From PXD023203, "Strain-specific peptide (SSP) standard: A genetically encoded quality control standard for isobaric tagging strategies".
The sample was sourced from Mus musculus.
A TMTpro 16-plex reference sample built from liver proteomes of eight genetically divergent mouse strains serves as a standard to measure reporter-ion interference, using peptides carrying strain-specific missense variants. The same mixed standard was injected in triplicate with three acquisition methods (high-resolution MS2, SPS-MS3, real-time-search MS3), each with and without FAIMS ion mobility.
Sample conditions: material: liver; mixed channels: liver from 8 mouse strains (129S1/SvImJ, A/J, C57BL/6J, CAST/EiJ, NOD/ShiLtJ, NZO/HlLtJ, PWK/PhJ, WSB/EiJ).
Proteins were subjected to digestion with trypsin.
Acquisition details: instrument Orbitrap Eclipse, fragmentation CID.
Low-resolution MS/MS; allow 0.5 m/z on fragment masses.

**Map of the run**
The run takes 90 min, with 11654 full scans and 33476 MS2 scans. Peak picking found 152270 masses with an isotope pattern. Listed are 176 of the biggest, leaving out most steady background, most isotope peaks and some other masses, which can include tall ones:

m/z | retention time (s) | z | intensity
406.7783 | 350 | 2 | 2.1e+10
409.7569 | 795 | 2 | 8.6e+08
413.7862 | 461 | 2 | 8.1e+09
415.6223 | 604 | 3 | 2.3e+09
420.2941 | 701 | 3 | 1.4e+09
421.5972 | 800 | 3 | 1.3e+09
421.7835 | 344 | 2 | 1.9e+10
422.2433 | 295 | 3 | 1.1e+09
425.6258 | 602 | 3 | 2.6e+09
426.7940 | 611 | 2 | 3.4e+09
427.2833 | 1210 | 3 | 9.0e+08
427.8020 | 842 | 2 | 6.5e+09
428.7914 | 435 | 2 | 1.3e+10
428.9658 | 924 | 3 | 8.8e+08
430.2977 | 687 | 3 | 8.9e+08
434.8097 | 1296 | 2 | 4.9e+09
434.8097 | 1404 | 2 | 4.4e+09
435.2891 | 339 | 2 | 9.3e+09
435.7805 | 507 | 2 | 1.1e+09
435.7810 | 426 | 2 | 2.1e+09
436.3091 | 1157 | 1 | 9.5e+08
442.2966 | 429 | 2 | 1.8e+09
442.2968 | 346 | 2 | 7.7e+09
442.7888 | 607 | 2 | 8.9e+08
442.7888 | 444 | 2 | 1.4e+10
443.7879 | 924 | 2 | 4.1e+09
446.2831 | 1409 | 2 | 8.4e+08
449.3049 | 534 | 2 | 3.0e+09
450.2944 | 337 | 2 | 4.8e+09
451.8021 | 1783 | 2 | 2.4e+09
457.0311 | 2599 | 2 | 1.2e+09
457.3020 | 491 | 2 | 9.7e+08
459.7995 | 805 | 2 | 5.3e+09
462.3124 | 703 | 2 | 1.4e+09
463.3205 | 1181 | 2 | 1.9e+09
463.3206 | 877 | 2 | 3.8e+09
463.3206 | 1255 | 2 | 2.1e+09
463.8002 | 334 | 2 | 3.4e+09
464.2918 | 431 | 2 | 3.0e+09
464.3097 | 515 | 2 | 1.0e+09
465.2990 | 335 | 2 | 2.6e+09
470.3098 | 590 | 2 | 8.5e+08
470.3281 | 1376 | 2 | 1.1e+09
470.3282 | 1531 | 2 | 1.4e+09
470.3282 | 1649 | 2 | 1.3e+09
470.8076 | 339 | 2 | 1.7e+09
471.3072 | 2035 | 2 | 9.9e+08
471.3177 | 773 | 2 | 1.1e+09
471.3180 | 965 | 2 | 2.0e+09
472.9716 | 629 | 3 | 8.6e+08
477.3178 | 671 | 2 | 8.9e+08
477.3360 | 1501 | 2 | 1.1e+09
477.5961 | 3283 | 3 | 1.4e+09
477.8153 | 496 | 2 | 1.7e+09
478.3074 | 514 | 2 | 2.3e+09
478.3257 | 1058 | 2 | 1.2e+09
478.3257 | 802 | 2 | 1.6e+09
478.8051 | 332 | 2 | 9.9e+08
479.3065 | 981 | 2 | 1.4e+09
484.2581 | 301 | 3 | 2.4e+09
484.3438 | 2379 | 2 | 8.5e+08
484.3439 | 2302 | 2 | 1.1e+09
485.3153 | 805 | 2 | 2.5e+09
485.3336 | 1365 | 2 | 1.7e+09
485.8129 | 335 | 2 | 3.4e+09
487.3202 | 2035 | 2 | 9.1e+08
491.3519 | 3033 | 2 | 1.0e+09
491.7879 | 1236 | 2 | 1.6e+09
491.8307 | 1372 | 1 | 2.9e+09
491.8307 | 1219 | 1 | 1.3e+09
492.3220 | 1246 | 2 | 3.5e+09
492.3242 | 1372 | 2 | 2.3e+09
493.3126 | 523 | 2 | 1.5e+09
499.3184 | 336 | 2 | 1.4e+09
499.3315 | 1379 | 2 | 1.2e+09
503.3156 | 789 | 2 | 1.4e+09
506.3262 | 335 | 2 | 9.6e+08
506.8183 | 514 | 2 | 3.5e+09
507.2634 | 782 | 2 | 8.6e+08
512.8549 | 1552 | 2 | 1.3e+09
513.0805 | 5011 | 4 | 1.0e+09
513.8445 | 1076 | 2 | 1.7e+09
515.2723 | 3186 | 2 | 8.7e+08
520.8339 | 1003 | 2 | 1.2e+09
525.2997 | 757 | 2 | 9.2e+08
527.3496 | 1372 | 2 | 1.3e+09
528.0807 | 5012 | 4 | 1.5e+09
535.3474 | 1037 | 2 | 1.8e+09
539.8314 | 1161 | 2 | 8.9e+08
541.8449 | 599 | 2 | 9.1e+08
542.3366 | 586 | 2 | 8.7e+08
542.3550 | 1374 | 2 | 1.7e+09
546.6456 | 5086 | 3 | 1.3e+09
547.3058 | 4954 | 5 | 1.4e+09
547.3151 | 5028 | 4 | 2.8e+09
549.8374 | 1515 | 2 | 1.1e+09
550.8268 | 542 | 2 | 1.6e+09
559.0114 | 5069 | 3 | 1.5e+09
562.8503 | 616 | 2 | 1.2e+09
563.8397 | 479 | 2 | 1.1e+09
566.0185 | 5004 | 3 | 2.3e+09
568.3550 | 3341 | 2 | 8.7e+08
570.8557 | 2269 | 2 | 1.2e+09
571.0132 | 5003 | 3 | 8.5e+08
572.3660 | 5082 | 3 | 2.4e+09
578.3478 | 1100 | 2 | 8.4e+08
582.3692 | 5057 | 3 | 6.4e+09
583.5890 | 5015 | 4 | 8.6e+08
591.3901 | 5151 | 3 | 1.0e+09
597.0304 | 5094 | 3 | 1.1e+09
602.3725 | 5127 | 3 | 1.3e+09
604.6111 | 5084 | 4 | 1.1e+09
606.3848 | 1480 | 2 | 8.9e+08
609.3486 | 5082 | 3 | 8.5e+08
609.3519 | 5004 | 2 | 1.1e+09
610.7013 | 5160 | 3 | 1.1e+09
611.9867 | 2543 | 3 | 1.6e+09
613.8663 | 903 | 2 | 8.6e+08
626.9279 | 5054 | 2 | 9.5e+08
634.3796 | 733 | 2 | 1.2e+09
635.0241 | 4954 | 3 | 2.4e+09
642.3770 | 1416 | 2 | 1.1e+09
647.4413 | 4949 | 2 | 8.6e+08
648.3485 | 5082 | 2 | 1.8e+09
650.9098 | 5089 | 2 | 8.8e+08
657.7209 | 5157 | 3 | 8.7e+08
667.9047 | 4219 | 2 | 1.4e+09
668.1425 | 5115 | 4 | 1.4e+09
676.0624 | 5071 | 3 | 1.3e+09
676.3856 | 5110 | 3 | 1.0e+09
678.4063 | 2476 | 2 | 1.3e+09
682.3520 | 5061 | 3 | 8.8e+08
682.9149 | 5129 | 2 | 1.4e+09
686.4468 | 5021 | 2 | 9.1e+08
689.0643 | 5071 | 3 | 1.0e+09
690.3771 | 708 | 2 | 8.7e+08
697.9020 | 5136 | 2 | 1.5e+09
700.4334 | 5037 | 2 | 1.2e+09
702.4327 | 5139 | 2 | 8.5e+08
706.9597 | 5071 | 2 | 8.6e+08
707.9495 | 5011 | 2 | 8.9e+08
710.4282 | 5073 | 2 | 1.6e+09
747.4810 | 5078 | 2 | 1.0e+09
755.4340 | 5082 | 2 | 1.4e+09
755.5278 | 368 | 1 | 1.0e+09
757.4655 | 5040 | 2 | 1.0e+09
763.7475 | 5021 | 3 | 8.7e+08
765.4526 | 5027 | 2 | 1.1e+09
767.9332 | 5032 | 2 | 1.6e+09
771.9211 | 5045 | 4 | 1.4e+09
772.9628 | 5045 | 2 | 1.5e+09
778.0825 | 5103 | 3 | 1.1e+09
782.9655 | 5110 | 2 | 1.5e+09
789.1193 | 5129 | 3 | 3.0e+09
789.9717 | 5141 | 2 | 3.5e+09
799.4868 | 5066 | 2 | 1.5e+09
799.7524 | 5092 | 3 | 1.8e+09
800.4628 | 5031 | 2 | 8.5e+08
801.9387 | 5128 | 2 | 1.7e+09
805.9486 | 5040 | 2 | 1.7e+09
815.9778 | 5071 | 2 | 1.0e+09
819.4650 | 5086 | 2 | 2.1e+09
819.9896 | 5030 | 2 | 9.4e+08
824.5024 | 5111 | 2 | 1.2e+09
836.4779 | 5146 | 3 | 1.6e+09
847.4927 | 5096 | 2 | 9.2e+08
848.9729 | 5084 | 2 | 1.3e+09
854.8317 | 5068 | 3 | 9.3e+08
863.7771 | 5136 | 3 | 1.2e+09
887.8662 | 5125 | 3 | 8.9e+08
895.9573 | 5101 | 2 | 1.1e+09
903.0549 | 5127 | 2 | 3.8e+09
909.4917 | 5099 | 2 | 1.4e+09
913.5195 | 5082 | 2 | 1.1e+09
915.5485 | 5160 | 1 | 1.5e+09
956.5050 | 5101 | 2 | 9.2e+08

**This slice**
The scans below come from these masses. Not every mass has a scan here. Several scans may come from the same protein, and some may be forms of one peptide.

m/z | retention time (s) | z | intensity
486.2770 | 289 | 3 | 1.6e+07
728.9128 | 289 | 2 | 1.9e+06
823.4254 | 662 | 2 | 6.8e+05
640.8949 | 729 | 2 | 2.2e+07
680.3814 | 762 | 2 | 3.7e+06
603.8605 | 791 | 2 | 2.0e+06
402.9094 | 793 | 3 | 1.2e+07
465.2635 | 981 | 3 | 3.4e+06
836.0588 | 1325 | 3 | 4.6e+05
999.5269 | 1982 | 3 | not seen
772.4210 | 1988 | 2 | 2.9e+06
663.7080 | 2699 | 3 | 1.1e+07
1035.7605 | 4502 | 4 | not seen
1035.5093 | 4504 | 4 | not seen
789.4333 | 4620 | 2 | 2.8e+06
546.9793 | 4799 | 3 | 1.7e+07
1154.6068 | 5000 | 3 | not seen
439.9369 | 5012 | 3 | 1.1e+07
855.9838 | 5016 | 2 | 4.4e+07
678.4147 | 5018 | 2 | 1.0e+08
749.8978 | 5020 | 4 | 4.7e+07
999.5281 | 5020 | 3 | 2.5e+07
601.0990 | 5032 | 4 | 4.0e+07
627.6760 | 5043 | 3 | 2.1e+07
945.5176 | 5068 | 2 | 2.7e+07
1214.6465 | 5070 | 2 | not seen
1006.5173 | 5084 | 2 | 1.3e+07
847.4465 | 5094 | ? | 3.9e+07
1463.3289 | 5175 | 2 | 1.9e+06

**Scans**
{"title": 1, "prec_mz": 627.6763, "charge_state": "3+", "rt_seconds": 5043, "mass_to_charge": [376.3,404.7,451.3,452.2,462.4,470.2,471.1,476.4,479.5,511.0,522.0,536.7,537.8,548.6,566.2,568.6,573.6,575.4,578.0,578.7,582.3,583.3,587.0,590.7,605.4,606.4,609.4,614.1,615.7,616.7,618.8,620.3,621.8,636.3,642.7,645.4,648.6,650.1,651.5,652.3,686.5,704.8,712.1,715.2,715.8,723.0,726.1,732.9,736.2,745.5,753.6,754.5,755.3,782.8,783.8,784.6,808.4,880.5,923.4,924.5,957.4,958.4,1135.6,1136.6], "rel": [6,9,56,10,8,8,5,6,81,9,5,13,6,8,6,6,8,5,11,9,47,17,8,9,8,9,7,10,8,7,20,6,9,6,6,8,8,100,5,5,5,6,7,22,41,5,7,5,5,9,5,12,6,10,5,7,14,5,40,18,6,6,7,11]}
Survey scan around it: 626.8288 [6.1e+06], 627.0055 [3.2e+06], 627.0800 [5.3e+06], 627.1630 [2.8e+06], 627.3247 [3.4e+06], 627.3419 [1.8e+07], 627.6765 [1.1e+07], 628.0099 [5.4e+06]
Leading candidate: (tmtpro)-IQVYDPDYMK(tmtpro) via the M+1 peak (99%)
Matched peaks:
m/z 650.1: b8(2+)
m/z 479.5: y5(2+)
m/z 451.3: y1
m/z 582.3: y2
m/z 715.8: b9(2+)
m/z 923.4: b5
m/z 618.8: y7(2+)
m/z 924.5: b5+i
m/z 583.3: y2+i
m/z 808.4: b4
m/z 536.7: y6(2+)
m/z 452.2: y1+i
m/z 404.7: b4(2+)
m/z 745.5: y3
m/z 511.0: b6(2+)
m/z 462.4: b5(2+)
m/z 645.4: b3
m/z 1135.6: b7
m/z 957.4: y5

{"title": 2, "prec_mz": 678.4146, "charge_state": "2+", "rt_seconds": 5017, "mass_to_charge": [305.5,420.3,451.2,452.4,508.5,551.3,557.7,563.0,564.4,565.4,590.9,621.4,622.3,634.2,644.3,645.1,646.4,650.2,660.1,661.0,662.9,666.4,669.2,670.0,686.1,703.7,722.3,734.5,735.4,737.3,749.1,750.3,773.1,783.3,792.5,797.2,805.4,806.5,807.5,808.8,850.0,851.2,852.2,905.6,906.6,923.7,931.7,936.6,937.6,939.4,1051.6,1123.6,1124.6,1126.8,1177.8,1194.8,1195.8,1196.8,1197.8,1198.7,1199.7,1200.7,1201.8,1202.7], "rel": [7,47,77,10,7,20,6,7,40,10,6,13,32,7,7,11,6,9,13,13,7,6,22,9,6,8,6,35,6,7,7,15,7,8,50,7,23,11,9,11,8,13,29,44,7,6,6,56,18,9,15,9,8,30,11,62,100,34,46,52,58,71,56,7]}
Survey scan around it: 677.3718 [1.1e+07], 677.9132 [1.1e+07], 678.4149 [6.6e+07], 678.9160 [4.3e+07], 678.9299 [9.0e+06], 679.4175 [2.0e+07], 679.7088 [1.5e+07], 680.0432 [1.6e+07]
Leading candidate: (tmtpro)-DMAGLLK(tmtpro) (60%)
Matched peaks:
m/z 451.2: y1
m/z 936.6: y6
m/z 792.5: b5
m/z 420.3: b1
m/z 905.6: b6
m/z 564.4: y2
m/z 734.5: y4
m/z 622.3: b3
m/z 805.4: y5
m/z 551.3: b2
m/z 937.6: y6+i
m/z 806.5: y5+i
m/z 565.4: y2+i
m/z 906.6: b6+i
m/z 735.4: y4+i

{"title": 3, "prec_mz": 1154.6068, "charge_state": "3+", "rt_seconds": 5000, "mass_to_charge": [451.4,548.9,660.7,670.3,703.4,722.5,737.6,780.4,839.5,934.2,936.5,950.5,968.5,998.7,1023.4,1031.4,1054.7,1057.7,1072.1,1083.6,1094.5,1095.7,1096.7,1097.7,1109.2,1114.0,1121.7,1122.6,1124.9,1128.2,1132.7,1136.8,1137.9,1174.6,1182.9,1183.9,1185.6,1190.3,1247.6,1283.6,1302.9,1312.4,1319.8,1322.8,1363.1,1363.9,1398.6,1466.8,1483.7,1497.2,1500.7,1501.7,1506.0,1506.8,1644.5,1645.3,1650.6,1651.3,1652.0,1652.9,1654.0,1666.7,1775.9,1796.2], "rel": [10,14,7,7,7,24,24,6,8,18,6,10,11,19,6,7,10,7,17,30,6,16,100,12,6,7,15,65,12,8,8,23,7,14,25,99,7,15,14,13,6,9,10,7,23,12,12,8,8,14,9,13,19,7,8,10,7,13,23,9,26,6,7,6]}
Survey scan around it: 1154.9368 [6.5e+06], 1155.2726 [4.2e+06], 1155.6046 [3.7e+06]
Leading candidate: (tmtpro)-K(tmtpro)PFDPENTEEAEFHVDESTTVK(tmtpro) (99%)
Matched peaks:
m/z 1096.7: b4
m/z 1183.9: y18(2+)
m/z 1083.6: y7
m/z 1182.9: y8
m/z 737.6: b1
m/z 1363.1: y21(2+)
m/z 998.7: b12(2+)
m/z 934.2: b11(2+)
m/z 1072.1: b13(2+)
m/z 1190.3: b15(2+)
m/z 548.9: b4(2+)
m/z 1247.6: b16(2+)
m/z 1174.6: y18-18(2+)
m/z 1097.7: b4+i
m/z 968.5: y6
m/z 451.4: y1
m/z 1319.8: y9
m/z 950.5: y6-18
m/z 1312.4: b17(2+)
m/z 1466.8: y10
m/z 839.5: y5
m/z 660.7: y9(2+)
m/z 1322.8: b6
m/z 1302.9: y9-17

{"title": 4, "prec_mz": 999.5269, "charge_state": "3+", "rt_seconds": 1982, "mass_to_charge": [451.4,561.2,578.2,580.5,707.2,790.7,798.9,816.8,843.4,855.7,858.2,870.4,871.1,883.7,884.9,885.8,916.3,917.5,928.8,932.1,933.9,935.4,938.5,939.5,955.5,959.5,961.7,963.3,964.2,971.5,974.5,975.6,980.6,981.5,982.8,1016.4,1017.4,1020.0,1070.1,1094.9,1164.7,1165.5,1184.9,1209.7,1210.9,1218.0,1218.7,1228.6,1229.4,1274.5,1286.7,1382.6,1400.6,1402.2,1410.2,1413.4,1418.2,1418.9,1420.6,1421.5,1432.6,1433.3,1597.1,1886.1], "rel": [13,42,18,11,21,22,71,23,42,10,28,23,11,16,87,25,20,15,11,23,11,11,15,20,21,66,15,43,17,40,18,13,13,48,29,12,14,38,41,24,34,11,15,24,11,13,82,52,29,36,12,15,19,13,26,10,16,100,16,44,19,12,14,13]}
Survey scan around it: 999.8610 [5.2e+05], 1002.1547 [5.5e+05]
Leading candidate: (tmtpro)-GAQPEATPGDGDK(tmtpro)PEETQEK(tmtpro) (99%)
Matched peaks:
m/z 884.9: y10(2+)
m/z 1218.7: y17(2+)
m/z 798.9: y8(2+)
m/z 959.5: b7
m/z 1228.6: b10
m/z 561.2: b3
m/z 1070.1: y14(2+)
m/z 971.5: y12(2+)
m/z 1164.7: y7
m/z 1229.4: b10+i
m/z 858.2: b6
m/z 1094.9: b16(2+)
m/z 1400.6: b12
m/z 938.5: y5
m/z 1382.6: b12-18
m/z 451.4: y1
m/z 580.5: y2
m/z 855.7: y18(3+)

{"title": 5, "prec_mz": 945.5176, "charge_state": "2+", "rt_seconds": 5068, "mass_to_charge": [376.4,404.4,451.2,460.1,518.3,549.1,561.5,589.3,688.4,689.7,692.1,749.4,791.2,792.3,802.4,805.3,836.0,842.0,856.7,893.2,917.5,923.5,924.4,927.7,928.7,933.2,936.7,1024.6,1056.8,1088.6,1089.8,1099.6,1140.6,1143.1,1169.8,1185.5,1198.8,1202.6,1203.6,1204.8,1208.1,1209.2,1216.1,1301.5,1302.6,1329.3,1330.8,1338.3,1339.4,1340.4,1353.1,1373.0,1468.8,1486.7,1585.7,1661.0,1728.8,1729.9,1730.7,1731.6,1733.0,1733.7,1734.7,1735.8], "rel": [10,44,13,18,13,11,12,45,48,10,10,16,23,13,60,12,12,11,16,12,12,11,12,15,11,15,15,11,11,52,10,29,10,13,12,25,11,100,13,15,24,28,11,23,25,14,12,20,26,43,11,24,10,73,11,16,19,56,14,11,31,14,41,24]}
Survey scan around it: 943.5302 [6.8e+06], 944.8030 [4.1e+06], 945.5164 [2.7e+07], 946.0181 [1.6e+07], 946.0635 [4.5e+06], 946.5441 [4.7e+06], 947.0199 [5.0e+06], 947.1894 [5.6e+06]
Leading candidate: (tmtpro)-VNAVNPTVVMTPMGR (99%)
Matched peaks:
m/z 1202.6: y11
m/z 1486.7: y14
m/z 802.4: b5
m/z 1088.6: y10
m/z 688.4: b4
m/z 589.3: b3
m/z 404.4: b1
m/z 1099.6: b8
m/z 1185.5: y11-17
m/z 791.2: y7
m/z 1301.5: y12
m/z 460.1: y4
m/z 936.7: precursor-18(2+)
m/z 1203.6: y11+i
m/z 518.3: b2
m/z 792.3: y7+i
m/z 1198.8: b9
m/z 376.4: a1

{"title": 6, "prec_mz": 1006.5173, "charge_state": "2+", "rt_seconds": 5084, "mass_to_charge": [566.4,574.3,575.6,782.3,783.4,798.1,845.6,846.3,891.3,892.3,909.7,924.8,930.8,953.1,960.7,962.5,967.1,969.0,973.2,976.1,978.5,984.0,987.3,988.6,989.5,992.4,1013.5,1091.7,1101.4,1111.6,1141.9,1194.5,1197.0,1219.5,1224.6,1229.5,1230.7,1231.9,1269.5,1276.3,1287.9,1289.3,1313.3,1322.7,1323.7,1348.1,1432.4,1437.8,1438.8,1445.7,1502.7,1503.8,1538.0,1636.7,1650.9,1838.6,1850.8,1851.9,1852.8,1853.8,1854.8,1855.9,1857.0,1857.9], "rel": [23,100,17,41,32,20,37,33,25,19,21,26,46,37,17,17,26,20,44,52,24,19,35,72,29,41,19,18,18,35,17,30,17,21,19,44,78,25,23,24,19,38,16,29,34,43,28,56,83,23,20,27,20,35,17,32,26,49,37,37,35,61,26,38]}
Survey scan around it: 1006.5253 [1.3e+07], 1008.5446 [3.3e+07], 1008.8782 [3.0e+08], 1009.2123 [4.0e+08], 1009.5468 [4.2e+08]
Leading candidate: (tmtpro)-GFGTDEQ(deam)AIVDVVSNR (80%)
Matched peaks:
m/z 574.3: y5
m/z 1438.8: b11
m/z 1230.7: y11
m/z 782.3: b5
m/z 1111.6: b8
m/z 1636.7: b13
m/z 1323.7: b10
m/z 1503.8: y14
m/z 566.4: b3
m/z 1538.0: b12
m/z 1224.6: b9
m/z 1101.4: y10
m/z 1650.9: y15

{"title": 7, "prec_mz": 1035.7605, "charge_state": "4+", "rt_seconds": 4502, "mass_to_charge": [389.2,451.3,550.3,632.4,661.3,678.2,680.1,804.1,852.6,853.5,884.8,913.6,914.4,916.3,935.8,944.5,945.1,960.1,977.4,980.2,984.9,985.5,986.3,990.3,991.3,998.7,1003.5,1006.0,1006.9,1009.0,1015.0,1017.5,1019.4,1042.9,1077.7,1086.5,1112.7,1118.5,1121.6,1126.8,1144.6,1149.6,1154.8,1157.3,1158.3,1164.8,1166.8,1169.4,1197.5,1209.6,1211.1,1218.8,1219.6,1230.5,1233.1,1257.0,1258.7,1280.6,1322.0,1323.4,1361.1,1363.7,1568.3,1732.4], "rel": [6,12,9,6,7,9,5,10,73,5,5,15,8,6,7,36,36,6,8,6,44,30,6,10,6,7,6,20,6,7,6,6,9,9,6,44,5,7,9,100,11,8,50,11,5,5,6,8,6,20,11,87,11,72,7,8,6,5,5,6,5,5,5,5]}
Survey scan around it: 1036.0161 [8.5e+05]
Leading candidate: (tmtpro)-EEAQAGEQDLNHEAAADPAPSPPNDFQNNVQVK(tmtpro) via the M+1 peak (55%); else (tmtpro)-EEAQAGEQDLN(deam)HEAAADPAPSPPNDFQNNVQVK(tmtpro) (15%); else (tmtpro)-EEAQAGEQ(deam)DLNHEAAADPAPSPPNDFQNNVQVK(tmtpro) (10%); else (tmtpro)-EEAQ(deam)AGEQDLNHEAAADPAPSPPNDFQNNVQVK(tmtpro) (5%)
Matched peaks (best match):
m/z 1126.8: b19(2+) or y29(3+)
m/z 1218.8: b21(2+)
m/z 852.6: y12(2+)
m/z 984.9: b16(2+)
m/z 1086.5: y17(2+)
m/z 944.5: y14(2+)
m/z 1209.6: b21-18(2+)
m/z 451.3: y1
m/z 1157.3: y19(2+)
m/z 804.1: y11(2+)
m/z 1121.6: y18(2+)
m/z 550.3: y2
m/z 678.2: y3
m/z 1019.4: b7
m/z 1042.9: b17(2+)
m/z 1257.0: y21(2+)
m/z 661.3: y3-17
m/z 389.2: y4(2+)
m/z 980.2: y15(2+)
m/z 1280.6: y8
m/z 1363.7: b24-18(2+)

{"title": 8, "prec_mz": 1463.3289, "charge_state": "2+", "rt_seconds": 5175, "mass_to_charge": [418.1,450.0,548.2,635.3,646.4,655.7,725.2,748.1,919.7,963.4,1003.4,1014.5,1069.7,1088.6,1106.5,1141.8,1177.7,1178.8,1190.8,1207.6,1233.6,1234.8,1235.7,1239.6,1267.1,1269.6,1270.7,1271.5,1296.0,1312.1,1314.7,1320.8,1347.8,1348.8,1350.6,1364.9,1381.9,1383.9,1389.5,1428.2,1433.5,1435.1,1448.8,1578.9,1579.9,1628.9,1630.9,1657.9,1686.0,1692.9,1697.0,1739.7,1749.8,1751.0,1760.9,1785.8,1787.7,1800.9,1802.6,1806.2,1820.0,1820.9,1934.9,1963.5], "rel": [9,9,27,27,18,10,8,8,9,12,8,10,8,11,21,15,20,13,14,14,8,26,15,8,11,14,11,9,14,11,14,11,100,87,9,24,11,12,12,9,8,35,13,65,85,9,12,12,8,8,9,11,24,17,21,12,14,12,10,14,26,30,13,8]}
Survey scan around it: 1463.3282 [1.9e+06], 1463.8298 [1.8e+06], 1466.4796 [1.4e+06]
Leading candidate: (tmtpro)-LIDMLSEAGLPVIEATSFVSPK(tmtpro) (99%)
Matched peaks:
m/z 1347.8: b10
m/z 1348.8: b10+i
m/z 1578.9: y12
m/z 1820.9: y15+i
m/z 635.3: y3
m/z 548.2: y2
m/z 1820.0: y15
m/z 1234.8: b9
m/z 1106.5: b7
m/z 1177.7: b8
m/z 646.4: b3
m/z 1235.7: b9+i
m/z 1269.6: y9
m/z 1178.8: b8+i
m/z 1785.8: b14
m/z 1270.7: y9+i
m/z 1088.6: b7-18
m/z 418.1: b1
m/z 1628.9: a13
m/z 1069.7: y7

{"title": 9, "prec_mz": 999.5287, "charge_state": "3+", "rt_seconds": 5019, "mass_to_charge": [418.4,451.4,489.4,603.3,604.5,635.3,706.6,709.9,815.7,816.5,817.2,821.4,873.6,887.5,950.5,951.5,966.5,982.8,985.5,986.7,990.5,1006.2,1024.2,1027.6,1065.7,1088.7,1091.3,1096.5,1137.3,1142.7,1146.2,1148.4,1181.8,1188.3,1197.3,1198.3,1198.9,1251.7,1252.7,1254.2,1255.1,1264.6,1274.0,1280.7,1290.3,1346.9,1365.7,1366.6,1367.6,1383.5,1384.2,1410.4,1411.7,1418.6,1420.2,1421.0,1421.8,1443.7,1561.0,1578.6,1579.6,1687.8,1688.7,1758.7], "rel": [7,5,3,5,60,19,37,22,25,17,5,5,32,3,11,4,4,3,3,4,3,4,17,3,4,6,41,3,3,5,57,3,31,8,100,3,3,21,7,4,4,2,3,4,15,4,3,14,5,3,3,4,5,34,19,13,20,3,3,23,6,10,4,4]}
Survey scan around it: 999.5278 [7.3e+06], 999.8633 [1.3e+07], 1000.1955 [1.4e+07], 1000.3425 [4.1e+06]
Leading candidate: (tmtpro)-IADPDAVK(tmtpro)PDDWDEDAPSK(tmtpro) (99%)
Matched peaks:
m/z 1197.3: y16(2+)
m/z 604.5: b3
m/z 1146.2: b15(2+)
m/z 1091.3: y14(2+)
m/z 706.6: y4
m/z 1418.6: b8
m/z 873.6: b11(2+)
m/z 1181.8: b16(2+)
m/z 815.7: b10(2+)
m/z 1578.6: y11
m/z 709.9: b8(2+)
m/z 1251.7: y8
m/z 635.3: y3
m/z 1024.2: b13(2+)
m/z 1290.3: y18(2+)
m/z 1366.6: y9
m/z 950.5: y6
m/z 1252.7: y8+i
m/z 418.4: b1
m/z 1088.7: b14(2+)
m/z 1579.6: y11+i
m/z 451.4: y1
m/z 821.4: y5
m/z 1367.6: y9+i
m/z 986.7: b7
m/z 1006.2: y12(2+)
m/z 966.5: b12(2+)
m/z 1065.7: y7
m/z 951.5: y6+i
m/z 887.5: b6
m/z 489.4: b2

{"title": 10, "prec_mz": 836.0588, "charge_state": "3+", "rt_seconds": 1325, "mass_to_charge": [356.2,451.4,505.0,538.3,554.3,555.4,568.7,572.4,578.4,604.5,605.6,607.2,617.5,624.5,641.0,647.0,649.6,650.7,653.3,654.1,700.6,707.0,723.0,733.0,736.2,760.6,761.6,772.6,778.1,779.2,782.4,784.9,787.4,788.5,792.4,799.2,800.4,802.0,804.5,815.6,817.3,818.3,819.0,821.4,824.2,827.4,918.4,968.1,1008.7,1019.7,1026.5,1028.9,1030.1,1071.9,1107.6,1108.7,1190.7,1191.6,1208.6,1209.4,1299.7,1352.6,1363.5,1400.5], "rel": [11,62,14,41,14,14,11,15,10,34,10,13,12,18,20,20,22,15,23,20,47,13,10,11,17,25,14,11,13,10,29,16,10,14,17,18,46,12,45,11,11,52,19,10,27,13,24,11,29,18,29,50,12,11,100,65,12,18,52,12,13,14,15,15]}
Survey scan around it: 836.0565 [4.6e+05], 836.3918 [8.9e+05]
Leading candidate: (tmtpro)-SDAEEDGVTGSQDEEDSK(tmtpro) (99%)
Matched peaks:
m/z 1107.6: b8
m/z 1108.7: b8+i
m/z 451.4: y1
m/z 818.3: b5-18
m/z 1208.6: b9
m/z 1028.9: b17(2+)
m/z 700.6: y10(2+)
m/z 538.3: y2
m/z 604.5: b9(2+)
m/z 1026.5: y6
m/z 782.4: y4
m/z 918.4: b15-18(2+)
m/z 653.3: y3
m/z 641.0: y9-18(2+)
m/z 624.5: b10-18(2+)
m/z 1352.6: b11
m/z 1209.4: b9+i
m/z 578.4: b3

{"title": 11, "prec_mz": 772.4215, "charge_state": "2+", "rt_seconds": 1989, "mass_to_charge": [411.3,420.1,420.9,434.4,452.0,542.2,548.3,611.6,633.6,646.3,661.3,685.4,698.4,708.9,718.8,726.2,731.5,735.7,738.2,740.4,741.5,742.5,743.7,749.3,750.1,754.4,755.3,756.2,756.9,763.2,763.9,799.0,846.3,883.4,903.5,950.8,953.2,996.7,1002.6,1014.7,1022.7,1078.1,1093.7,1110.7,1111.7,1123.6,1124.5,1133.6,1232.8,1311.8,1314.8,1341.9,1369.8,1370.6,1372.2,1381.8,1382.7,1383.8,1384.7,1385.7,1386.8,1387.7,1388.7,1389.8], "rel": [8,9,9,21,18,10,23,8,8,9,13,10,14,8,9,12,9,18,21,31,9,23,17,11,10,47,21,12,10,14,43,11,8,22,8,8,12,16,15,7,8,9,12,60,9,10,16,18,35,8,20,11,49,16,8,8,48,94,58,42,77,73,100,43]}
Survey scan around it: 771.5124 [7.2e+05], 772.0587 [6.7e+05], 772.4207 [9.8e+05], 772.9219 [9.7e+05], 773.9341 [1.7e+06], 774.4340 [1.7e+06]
Leading candidate: (tmtpro)-ENLGQGVMVHR (99%)
Matched peaks:
m/z 1110.7: y10
m/z 1369.8: b10
m/z 763.9: precursor-18(2+)
m/z 1232.8: b9
m/z 548.3: b2
m/z 883.4: y8
m/z 434.4: b1
m/z 1133.6: b8
m/z 996.7: y9
m/z 1370.6: b10+i
m/z 1002.6: b7
m/z 698.4: y6
m/z 661.3: b3
m/z 1093.7: y10-17
m/z 542.2: y4
m/z 1111.7: y10+i
m/z 633.6: a3
m/z 846.3: b5
m/z 903.5: b6
m/z 411.3: y3

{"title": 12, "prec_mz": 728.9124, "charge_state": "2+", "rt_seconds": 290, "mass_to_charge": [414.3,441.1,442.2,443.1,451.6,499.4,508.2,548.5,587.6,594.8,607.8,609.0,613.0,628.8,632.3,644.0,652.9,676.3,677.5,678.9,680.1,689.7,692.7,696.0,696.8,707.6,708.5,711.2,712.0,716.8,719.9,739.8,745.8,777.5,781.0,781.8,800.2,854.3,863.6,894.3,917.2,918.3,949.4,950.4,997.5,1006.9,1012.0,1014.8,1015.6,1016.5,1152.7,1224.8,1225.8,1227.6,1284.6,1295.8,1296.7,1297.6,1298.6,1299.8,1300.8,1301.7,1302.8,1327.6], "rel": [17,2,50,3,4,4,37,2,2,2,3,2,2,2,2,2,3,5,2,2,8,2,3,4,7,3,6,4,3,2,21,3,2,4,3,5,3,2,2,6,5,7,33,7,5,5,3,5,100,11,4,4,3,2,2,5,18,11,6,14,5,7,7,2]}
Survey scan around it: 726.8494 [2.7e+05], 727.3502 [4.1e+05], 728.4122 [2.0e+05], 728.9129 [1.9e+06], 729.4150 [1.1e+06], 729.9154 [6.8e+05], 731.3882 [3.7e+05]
Leading candidate: (tmtpro)-HPHTGDGK(tmtpro) (99%)
Matched peaks:
m/z 1015.6: y7
m/z 442.2: b1
m/z 508.2: y2
m/z 949.4: b6
m/z 719.9: precursor-18(2+)
m/z 414.3: a1
m/z 1016.5: y7+i
m/z 950.4: b6+i
m/z 918.3: y6
m/z 676.3: b3
m/z 997.5: y7-18
m/z 777.5: b4
m/z 443.1: b1+i
m/z 677.5: b3+i

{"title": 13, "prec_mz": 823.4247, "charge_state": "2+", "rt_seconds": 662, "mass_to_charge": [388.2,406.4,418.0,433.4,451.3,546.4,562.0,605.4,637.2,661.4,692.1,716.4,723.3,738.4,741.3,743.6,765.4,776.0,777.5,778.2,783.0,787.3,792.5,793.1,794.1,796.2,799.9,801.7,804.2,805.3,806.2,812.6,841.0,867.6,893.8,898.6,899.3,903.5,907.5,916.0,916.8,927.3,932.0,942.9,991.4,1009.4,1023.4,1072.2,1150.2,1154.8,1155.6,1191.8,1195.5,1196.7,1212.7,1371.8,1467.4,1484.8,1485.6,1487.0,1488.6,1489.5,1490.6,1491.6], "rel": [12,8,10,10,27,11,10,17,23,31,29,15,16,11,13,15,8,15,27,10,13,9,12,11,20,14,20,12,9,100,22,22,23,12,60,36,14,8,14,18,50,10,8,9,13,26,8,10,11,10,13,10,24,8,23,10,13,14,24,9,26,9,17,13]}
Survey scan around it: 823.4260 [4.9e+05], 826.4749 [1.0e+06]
Leading candidate: (tmtpro)-EEESTEGEK(tmtpro) (90%)
Matched peaks:
m/z 692.1: b3
m/z 451.3: y1
m/z 1009.4: b6
m/z 1195.5: b8
m/z 637.2: y3
m/z 1212.7: y8
m/z 991.4: b6-18
m/z 867.6: y5
m/z 406.4: a1

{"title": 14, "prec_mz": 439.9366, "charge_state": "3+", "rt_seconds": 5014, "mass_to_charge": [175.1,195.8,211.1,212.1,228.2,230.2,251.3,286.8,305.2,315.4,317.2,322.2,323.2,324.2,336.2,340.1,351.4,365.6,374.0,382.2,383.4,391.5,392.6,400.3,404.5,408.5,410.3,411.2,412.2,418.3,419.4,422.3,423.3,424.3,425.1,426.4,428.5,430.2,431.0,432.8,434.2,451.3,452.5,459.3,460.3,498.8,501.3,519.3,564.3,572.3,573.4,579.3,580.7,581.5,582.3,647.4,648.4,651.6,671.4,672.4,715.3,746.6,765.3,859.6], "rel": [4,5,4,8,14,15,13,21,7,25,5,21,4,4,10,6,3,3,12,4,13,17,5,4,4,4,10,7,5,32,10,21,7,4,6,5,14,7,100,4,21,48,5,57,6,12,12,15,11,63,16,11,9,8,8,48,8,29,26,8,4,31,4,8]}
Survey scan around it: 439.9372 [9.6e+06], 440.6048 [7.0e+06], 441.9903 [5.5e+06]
Leading candidate: (tmtpro)-ITQVLHFR (99%)
Matched peaks:
m/z 572.3: y4 or b7(2+)
m/z 459.3: y3
m/z 647.4: b3
m/z 418.3: b1
m/z 671.4: y5
m/z 322.2: y2
m/z 434.2: precursor-18(3+)
m/z 286.8: y4(2+)
m/z 230.2: y3(2+)
m/z 519.3: b2
m/z 374.0: b4(2+)
m/z 501.3: b2-18
m/z 498.8: b6(2+)
m/z 419.4: b1+i
m/z 336.2: y5(2+)
m/z 859.6: b5
m/z 672.4: y5+i
m/z 648.4: b3+i
m/z 430.2: b5(2+)
m/z 460.3: y3+i
m/z 175.1: y1
m/z 400.3: y6(2+)

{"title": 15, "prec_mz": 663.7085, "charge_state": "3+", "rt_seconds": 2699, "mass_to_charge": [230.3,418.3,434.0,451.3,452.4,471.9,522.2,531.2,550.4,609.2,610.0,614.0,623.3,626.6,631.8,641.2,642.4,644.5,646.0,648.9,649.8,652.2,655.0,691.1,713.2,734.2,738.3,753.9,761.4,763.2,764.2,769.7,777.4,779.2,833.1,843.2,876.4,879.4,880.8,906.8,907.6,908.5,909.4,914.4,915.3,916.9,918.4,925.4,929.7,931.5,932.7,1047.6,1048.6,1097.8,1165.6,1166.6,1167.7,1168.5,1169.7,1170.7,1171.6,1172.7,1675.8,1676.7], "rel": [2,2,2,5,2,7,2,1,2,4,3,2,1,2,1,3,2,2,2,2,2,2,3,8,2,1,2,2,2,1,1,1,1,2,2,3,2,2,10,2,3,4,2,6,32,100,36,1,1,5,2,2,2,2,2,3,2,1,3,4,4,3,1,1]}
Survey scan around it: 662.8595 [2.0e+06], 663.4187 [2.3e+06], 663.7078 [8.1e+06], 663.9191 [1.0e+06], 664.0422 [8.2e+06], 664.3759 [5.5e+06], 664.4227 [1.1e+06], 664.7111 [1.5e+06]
Leading candidate: (tmtpro)-C(cam)TGYRPIVESAK(tmtpro) (90%)
Matched peaks:
m/z 691.1: b9(2+)
m/z 471.9: b5(2+)
m/z 914.4: a5
m/z 451.3: y1
m/z 609.2: y3
m/z 626.6: b8(2+)
m/z 452.4: y1+i

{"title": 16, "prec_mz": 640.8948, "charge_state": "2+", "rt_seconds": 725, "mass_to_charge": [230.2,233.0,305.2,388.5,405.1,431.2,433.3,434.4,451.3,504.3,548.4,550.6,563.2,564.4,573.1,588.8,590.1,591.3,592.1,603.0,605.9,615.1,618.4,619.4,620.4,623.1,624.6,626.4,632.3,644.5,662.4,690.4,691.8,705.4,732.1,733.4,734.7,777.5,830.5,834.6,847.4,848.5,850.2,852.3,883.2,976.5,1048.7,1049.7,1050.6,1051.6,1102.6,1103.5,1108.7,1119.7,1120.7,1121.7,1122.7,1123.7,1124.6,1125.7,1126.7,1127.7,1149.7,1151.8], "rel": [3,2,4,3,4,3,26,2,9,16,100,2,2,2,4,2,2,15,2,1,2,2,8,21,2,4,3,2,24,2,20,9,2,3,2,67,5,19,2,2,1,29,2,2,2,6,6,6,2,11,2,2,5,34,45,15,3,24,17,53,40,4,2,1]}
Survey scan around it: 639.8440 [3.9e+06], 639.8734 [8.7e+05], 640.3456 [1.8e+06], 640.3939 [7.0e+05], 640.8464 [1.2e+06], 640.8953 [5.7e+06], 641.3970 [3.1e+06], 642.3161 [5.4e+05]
Leading candidate: (tmtpro)-AAQSAPK(tmtpro) (75%)
Matched peaks:
m/z 548.4: y2
m/z 733.4: b5
m/z 433.3: y1-18
m/z 619.4: y3
m/z 662.4: b4
m/z 451.3: y1
m/z 705.4: a5
m/z 620.4: y3+i
m/z 644.5: b4-18
m/z 830.5: b6

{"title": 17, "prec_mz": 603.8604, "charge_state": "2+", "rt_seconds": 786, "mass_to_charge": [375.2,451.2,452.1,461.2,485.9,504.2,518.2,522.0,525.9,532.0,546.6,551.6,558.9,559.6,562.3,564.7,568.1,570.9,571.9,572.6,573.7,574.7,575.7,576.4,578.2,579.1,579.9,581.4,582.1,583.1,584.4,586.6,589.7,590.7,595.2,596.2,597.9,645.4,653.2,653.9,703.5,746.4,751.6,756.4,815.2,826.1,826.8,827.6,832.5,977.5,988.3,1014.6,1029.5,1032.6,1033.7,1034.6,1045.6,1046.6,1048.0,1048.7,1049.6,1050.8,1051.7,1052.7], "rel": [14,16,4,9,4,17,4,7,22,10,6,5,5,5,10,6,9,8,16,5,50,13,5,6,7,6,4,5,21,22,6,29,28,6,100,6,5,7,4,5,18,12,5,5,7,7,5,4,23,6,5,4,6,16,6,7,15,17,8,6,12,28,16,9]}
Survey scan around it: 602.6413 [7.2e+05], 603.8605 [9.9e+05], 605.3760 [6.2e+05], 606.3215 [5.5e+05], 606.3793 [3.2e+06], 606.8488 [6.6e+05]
Leading candidate: (tmtpro)-RLEEVTR (85%)
Matched peaks:
m/z 595.2: precursor-18(2+)
m/z 832.5: b4
m/z 703.5: b3
m/z 504.2: y4
m/z 1032.6: b6
m/z 375.2: y3
m/z 746.4: y6
m/z 461.2: b1
m/z 1033.7: b6+i
m/z 1014.6: b6-18

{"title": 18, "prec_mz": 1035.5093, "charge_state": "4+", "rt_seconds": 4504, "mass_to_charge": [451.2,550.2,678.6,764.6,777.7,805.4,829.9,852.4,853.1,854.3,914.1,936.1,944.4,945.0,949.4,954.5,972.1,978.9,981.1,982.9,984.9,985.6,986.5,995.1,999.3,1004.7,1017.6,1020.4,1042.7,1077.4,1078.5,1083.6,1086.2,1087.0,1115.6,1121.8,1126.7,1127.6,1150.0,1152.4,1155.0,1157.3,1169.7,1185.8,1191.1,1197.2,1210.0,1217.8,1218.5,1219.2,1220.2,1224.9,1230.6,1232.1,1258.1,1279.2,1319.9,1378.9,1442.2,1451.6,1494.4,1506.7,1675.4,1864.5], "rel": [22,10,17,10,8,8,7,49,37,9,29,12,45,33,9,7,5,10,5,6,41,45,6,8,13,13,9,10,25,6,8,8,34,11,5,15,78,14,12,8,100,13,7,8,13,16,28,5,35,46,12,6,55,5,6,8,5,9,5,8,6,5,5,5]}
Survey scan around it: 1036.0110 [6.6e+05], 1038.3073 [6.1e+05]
Leading candidate: (tmtpro)-EEAQAGEQDLNHEAAADPAPSPPNDFQNNVQVK(tmtpro) (90%)
Matched peaks:
m/z 1126.7: b19(2+) or y29(3+)
m/z 852.4: y12(2+)
m/z 944.4: y14(2+)
m/z 984.9: b16(2+)
m/z 1218.5: b21(2+)
m/z 1086.2: y17(2+)
m/z 914.1: b14(2+)
m/z 1210.0: b21-17(2+) or b21-18(2+)
m/z 1042.7: b17(2+)
m/z 451.2: y1
m/z 678.6: y3
m/z 1121.8: y18(2+)
m/z 1157.3: y19(2+)
m/z 550.2: y2
m/z 949.4: b15(2+)
m/z 777.7: y4
m/z 1258.1: b22-18(2+)
m/z 1115.6: y7-18

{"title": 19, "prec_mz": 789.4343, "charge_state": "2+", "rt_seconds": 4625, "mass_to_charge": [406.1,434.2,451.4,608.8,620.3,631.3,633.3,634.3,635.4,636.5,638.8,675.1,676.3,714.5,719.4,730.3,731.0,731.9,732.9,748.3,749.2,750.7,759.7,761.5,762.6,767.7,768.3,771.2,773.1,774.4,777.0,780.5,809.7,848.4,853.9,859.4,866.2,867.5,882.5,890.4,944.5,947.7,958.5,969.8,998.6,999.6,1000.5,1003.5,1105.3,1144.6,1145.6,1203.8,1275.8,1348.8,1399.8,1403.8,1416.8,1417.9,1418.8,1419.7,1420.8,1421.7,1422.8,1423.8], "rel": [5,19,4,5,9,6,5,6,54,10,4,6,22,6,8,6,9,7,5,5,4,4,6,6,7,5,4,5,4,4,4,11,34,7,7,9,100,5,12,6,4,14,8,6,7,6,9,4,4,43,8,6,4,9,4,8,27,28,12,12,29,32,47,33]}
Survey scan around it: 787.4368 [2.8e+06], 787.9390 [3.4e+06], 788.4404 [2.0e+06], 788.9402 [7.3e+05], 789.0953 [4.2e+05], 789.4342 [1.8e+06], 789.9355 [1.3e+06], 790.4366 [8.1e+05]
Leading candidate: (tmtpro)-EWVEVSQLQR (99%)
Matched peaks:
m/z 1144.6: y9
m/z 434.2: b1
m/z 947.7: b5
m/z 780.5: precursor-18(2+)
m/z 620.3: b2
m/z 859.4: y7
m/z 958.5: y8
m/z 1403.8: b9
m/z 719.4: b3
m/z 848.4: b4
m/z 631.3: y5
m/z 730.3: y6
m/z 1275.8: b8

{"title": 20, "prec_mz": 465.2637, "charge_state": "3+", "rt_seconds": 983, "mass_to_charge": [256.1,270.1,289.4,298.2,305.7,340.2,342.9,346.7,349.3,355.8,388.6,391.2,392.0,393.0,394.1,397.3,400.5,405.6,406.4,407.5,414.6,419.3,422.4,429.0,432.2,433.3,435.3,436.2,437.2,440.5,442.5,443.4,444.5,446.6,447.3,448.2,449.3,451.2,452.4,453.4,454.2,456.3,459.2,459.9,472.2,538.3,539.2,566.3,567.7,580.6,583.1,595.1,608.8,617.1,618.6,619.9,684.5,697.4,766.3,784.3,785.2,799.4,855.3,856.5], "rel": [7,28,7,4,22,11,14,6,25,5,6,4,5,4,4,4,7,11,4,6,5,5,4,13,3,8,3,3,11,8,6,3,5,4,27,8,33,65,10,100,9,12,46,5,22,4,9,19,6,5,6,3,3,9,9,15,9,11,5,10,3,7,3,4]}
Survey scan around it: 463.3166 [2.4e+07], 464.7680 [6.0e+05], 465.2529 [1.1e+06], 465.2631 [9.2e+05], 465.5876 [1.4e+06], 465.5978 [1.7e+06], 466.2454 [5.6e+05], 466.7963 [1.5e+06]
Leading candidate: (tmtpro)-PHASMDK(tmtpro) (90%)
Matched peaks:
m/z 451.2: y1
m/z 459.2: precursor-18(3+)
m/z 270.1: b2(2+)
m/z 349.3: b4(2+) or y3(2+)
m/z 472.2: b6(2+)
m/z 305.7: b3(2+)
m/z 566.3: y2
m/z 405.6: b5-18(2+)
m/z 697.4: y3 or b4
m/z 784.3: y4
m/z 539.2: b2
m/z 414.6: b5(2+)
m/z 785.2: y4+i
m/z 855.3: y5

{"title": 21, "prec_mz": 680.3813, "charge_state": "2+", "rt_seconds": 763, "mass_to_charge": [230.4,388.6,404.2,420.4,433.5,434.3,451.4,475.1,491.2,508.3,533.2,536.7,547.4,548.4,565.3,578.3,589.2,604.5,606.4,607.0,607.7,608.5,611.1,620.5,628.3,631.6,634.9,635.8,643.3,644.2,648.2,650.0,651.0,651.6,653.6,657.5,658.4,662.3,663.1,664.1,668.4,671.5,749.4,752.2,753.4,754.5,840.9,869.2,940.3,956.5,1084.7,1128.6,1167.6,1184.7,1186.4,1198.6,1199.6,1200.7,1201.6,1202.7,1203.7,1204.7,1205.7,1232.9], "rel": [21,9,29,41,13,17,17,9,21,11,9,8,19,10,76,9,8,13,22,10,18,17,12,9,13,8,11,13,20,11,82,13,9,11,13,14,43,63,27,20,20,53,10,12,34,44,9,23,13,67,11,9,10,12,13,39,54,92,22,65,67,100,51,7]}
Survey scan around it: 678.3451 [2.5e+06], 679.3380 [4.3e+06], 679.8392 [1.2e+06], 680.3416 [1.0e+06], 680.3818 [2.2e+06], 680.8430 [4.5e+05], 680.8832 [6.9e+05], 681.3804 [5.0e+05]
Leading candidate: (tmtpro)-VSSNGC(cam)K(tmtpro) (90%)
Matched peaks:
m/z 956.5: y6
m/z 671.5: precursor-18(2+)
m/z 404.2: b1
m/z 869.2: y5
m/z 491.2: b2
m/z 668.4: y3
m/z 451.4: y1
m/z 611.1: y2
m/z 749.4: b5
m/z 578.3: b3

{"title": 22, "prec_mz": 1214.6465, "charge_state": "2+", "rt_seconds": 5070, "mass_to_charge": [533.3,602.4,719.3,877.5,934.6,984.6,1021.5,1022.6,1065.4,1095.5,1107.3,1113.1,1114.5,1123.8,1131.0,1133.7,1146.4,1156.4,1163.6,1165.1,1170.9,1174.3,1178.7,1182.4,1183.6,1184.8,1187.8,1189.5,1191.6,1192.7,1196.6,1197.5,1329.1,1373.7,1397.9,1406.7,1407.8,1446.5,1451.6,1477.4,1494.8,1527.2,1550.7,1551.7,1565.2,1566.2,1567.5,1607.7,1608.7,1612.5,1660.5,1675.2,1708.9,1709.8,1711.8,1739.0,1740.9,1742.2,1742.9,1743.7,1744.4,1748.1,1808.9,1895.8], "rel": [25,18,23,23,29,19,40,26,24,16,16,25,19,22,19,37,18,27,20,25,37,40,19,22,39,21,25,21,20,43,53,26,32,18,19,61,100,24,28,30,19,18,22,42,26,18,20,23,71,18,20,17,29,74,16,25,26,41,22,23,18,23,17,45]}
Leading candidate: (tmtpro)-VESVTGGSPLTNQYYLAAPR via the M+1 peak (75%); else (tmtpro)-VESVTGGSPLTN(deam)QYYLAAPR (5%); else (tmtpro)-VESVTGGSPLTNQ(deam)YYLAAPR (5%)
A deamidated peptide is hard to tell from a heavier isotope of the unmodified one.
Matched peaks (best match):
m/z 1406.7: y12
m/z 1196.6: y10
m/z 1021.5: b8
m/z 1708.9: y16
m/z 934.6: b7
m/z 1197.5: y10+i
m/z 1022.6: b8+i
m/z 533.3: b2
m/z 1607.7: y15
m/z 719.3: b4
m/z 877.5: b6
m/z 1550.7: y14
m/z 1178.7: y10-18
m/z 602.4: b3-18
m/z 1095.5: y9

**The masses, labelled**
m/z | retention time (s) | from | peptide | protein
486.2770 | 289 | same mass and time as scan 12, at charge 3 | (tmtpro)-HPHTGDGK(tmtpro) | Dap
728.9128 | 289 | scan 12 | (tmtpro)-HPHTGDGK(tmtpro) | Dap
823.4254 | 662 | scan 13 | (tmtpro)-EEESTEGEK(tmtpro) | Chd4
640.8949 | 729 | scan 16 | (tmtpro)-AAQSAPK(tmtpro) (uncertain) | Chtop, if the peptide is right
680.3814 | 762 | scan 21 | (tmtpro)-VSSNGC(cam)K(tmtpro) | Cyp4a12a
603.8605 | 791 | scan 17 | (tmtpro)-RLEEVTR | Rrbp1 (or a close relative)
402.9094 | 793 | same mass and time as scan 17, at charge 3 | (tmtpro)-RLEEVTR | Rrbp1 (or a close relative)
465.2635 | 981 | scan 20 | (tmtpro)-PHASMDK(tmtpro) | Dap
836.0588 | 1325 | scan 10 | (tmtpro)-SDAEEDGVTGSQDEEDSK(tmtpro) | Canx
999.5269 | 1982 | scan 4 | (tmtpro)-GAQPEATPGDGDK(tmtpro)PEETQEK(tmtpro) | Ganab
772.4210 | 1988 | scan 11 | (tmtpro)-ENLGQGVMVHR | Ephx1
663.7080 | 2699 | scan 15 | (tmtpro)-C(cam)TGYRPIVESAK(tmtpro) | Aox3
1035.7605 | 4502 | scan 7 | (tmtpro)-EEAQAGEQDLNHEAAADPAPSPPNDFQNNVQVK(tmtpro) via the M+1 peak (modification uncertain) | Os9
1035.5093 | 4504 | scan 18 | (tmtpro)-EEAQAGEQDLNHEAAADPAPSPPNDFQNNVQVK(tmtpro) | Os9
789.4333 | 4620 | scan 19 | (tmtpro)-EWVEVSQLQR | Cyp8b1
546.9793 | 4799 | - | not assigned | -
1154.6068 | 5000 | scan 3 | (tmtpro)-K(tmtpro)PFDPENTEEAEFHVDESTTVK(tmtpro) | Serpina1a (or a close relative)
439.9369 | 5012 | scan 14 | (tmtpro)-ITQVLHFR | C4a (or a close relative)
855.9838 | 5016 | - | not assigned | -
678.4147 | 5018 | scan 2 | (tmtpro)-DMAGLLK(tmtpro) (uncertain) | -
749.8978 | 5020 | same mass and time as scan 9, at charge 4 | (tmtpro)-IADPDAVK(tmtpro)PDDWDEDAPSK(tmtpro) | Canx
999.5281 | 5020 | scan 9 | (tmtpro)-IADPDAVK(tmtpro)PDDWDEDAPSK(tmtpro) | Canx
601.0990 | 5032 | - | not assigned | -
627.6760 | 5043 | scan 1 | (tmtpro)-IQVYDPDYMK(tmtpro) via the M+1 peak | Cyp4a12a (or a close relative)
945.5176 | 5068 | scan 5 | (tmtpro)-VNAVNPTVVMTPMGR | Dcxr
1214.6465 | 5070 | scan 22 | (tmtpro)-VESVTGGSPLTNQYYLAAPR via the M+1 peak (uncertain) | Retsat
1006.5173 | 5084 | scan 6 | (tmtpro)-GFGTDEQ(deam)AIVDVVSNR (uncertain) | Anxa7, if the peptide is right
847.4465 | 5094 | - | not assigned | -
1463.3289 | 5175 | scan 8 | (tmtpro)-LIDMLSEAGLPVIEATSFVSPK(tmtpro) | Hmgcl

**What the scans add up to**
- Scans 1 and 21: 2 peptides of Cytochrome P450 4A12A (Cyp4a12a, Q91WL5). These scans cover residues 95-104 and 243-249 of its 508 residues. 1 of the peptides could also come from a close relative.
- Scans 9 and 10: 2 peptides of Calnexin (Canx, P35564). These scans cover residues 294-312 and 553-570 of its 591 residues.
- Scans 12 and 20: 2 peptides of Death-associated protein 1 (Dap, Q91XC8). These scans cover residues 30-37 and 82-88 of its 102 residues.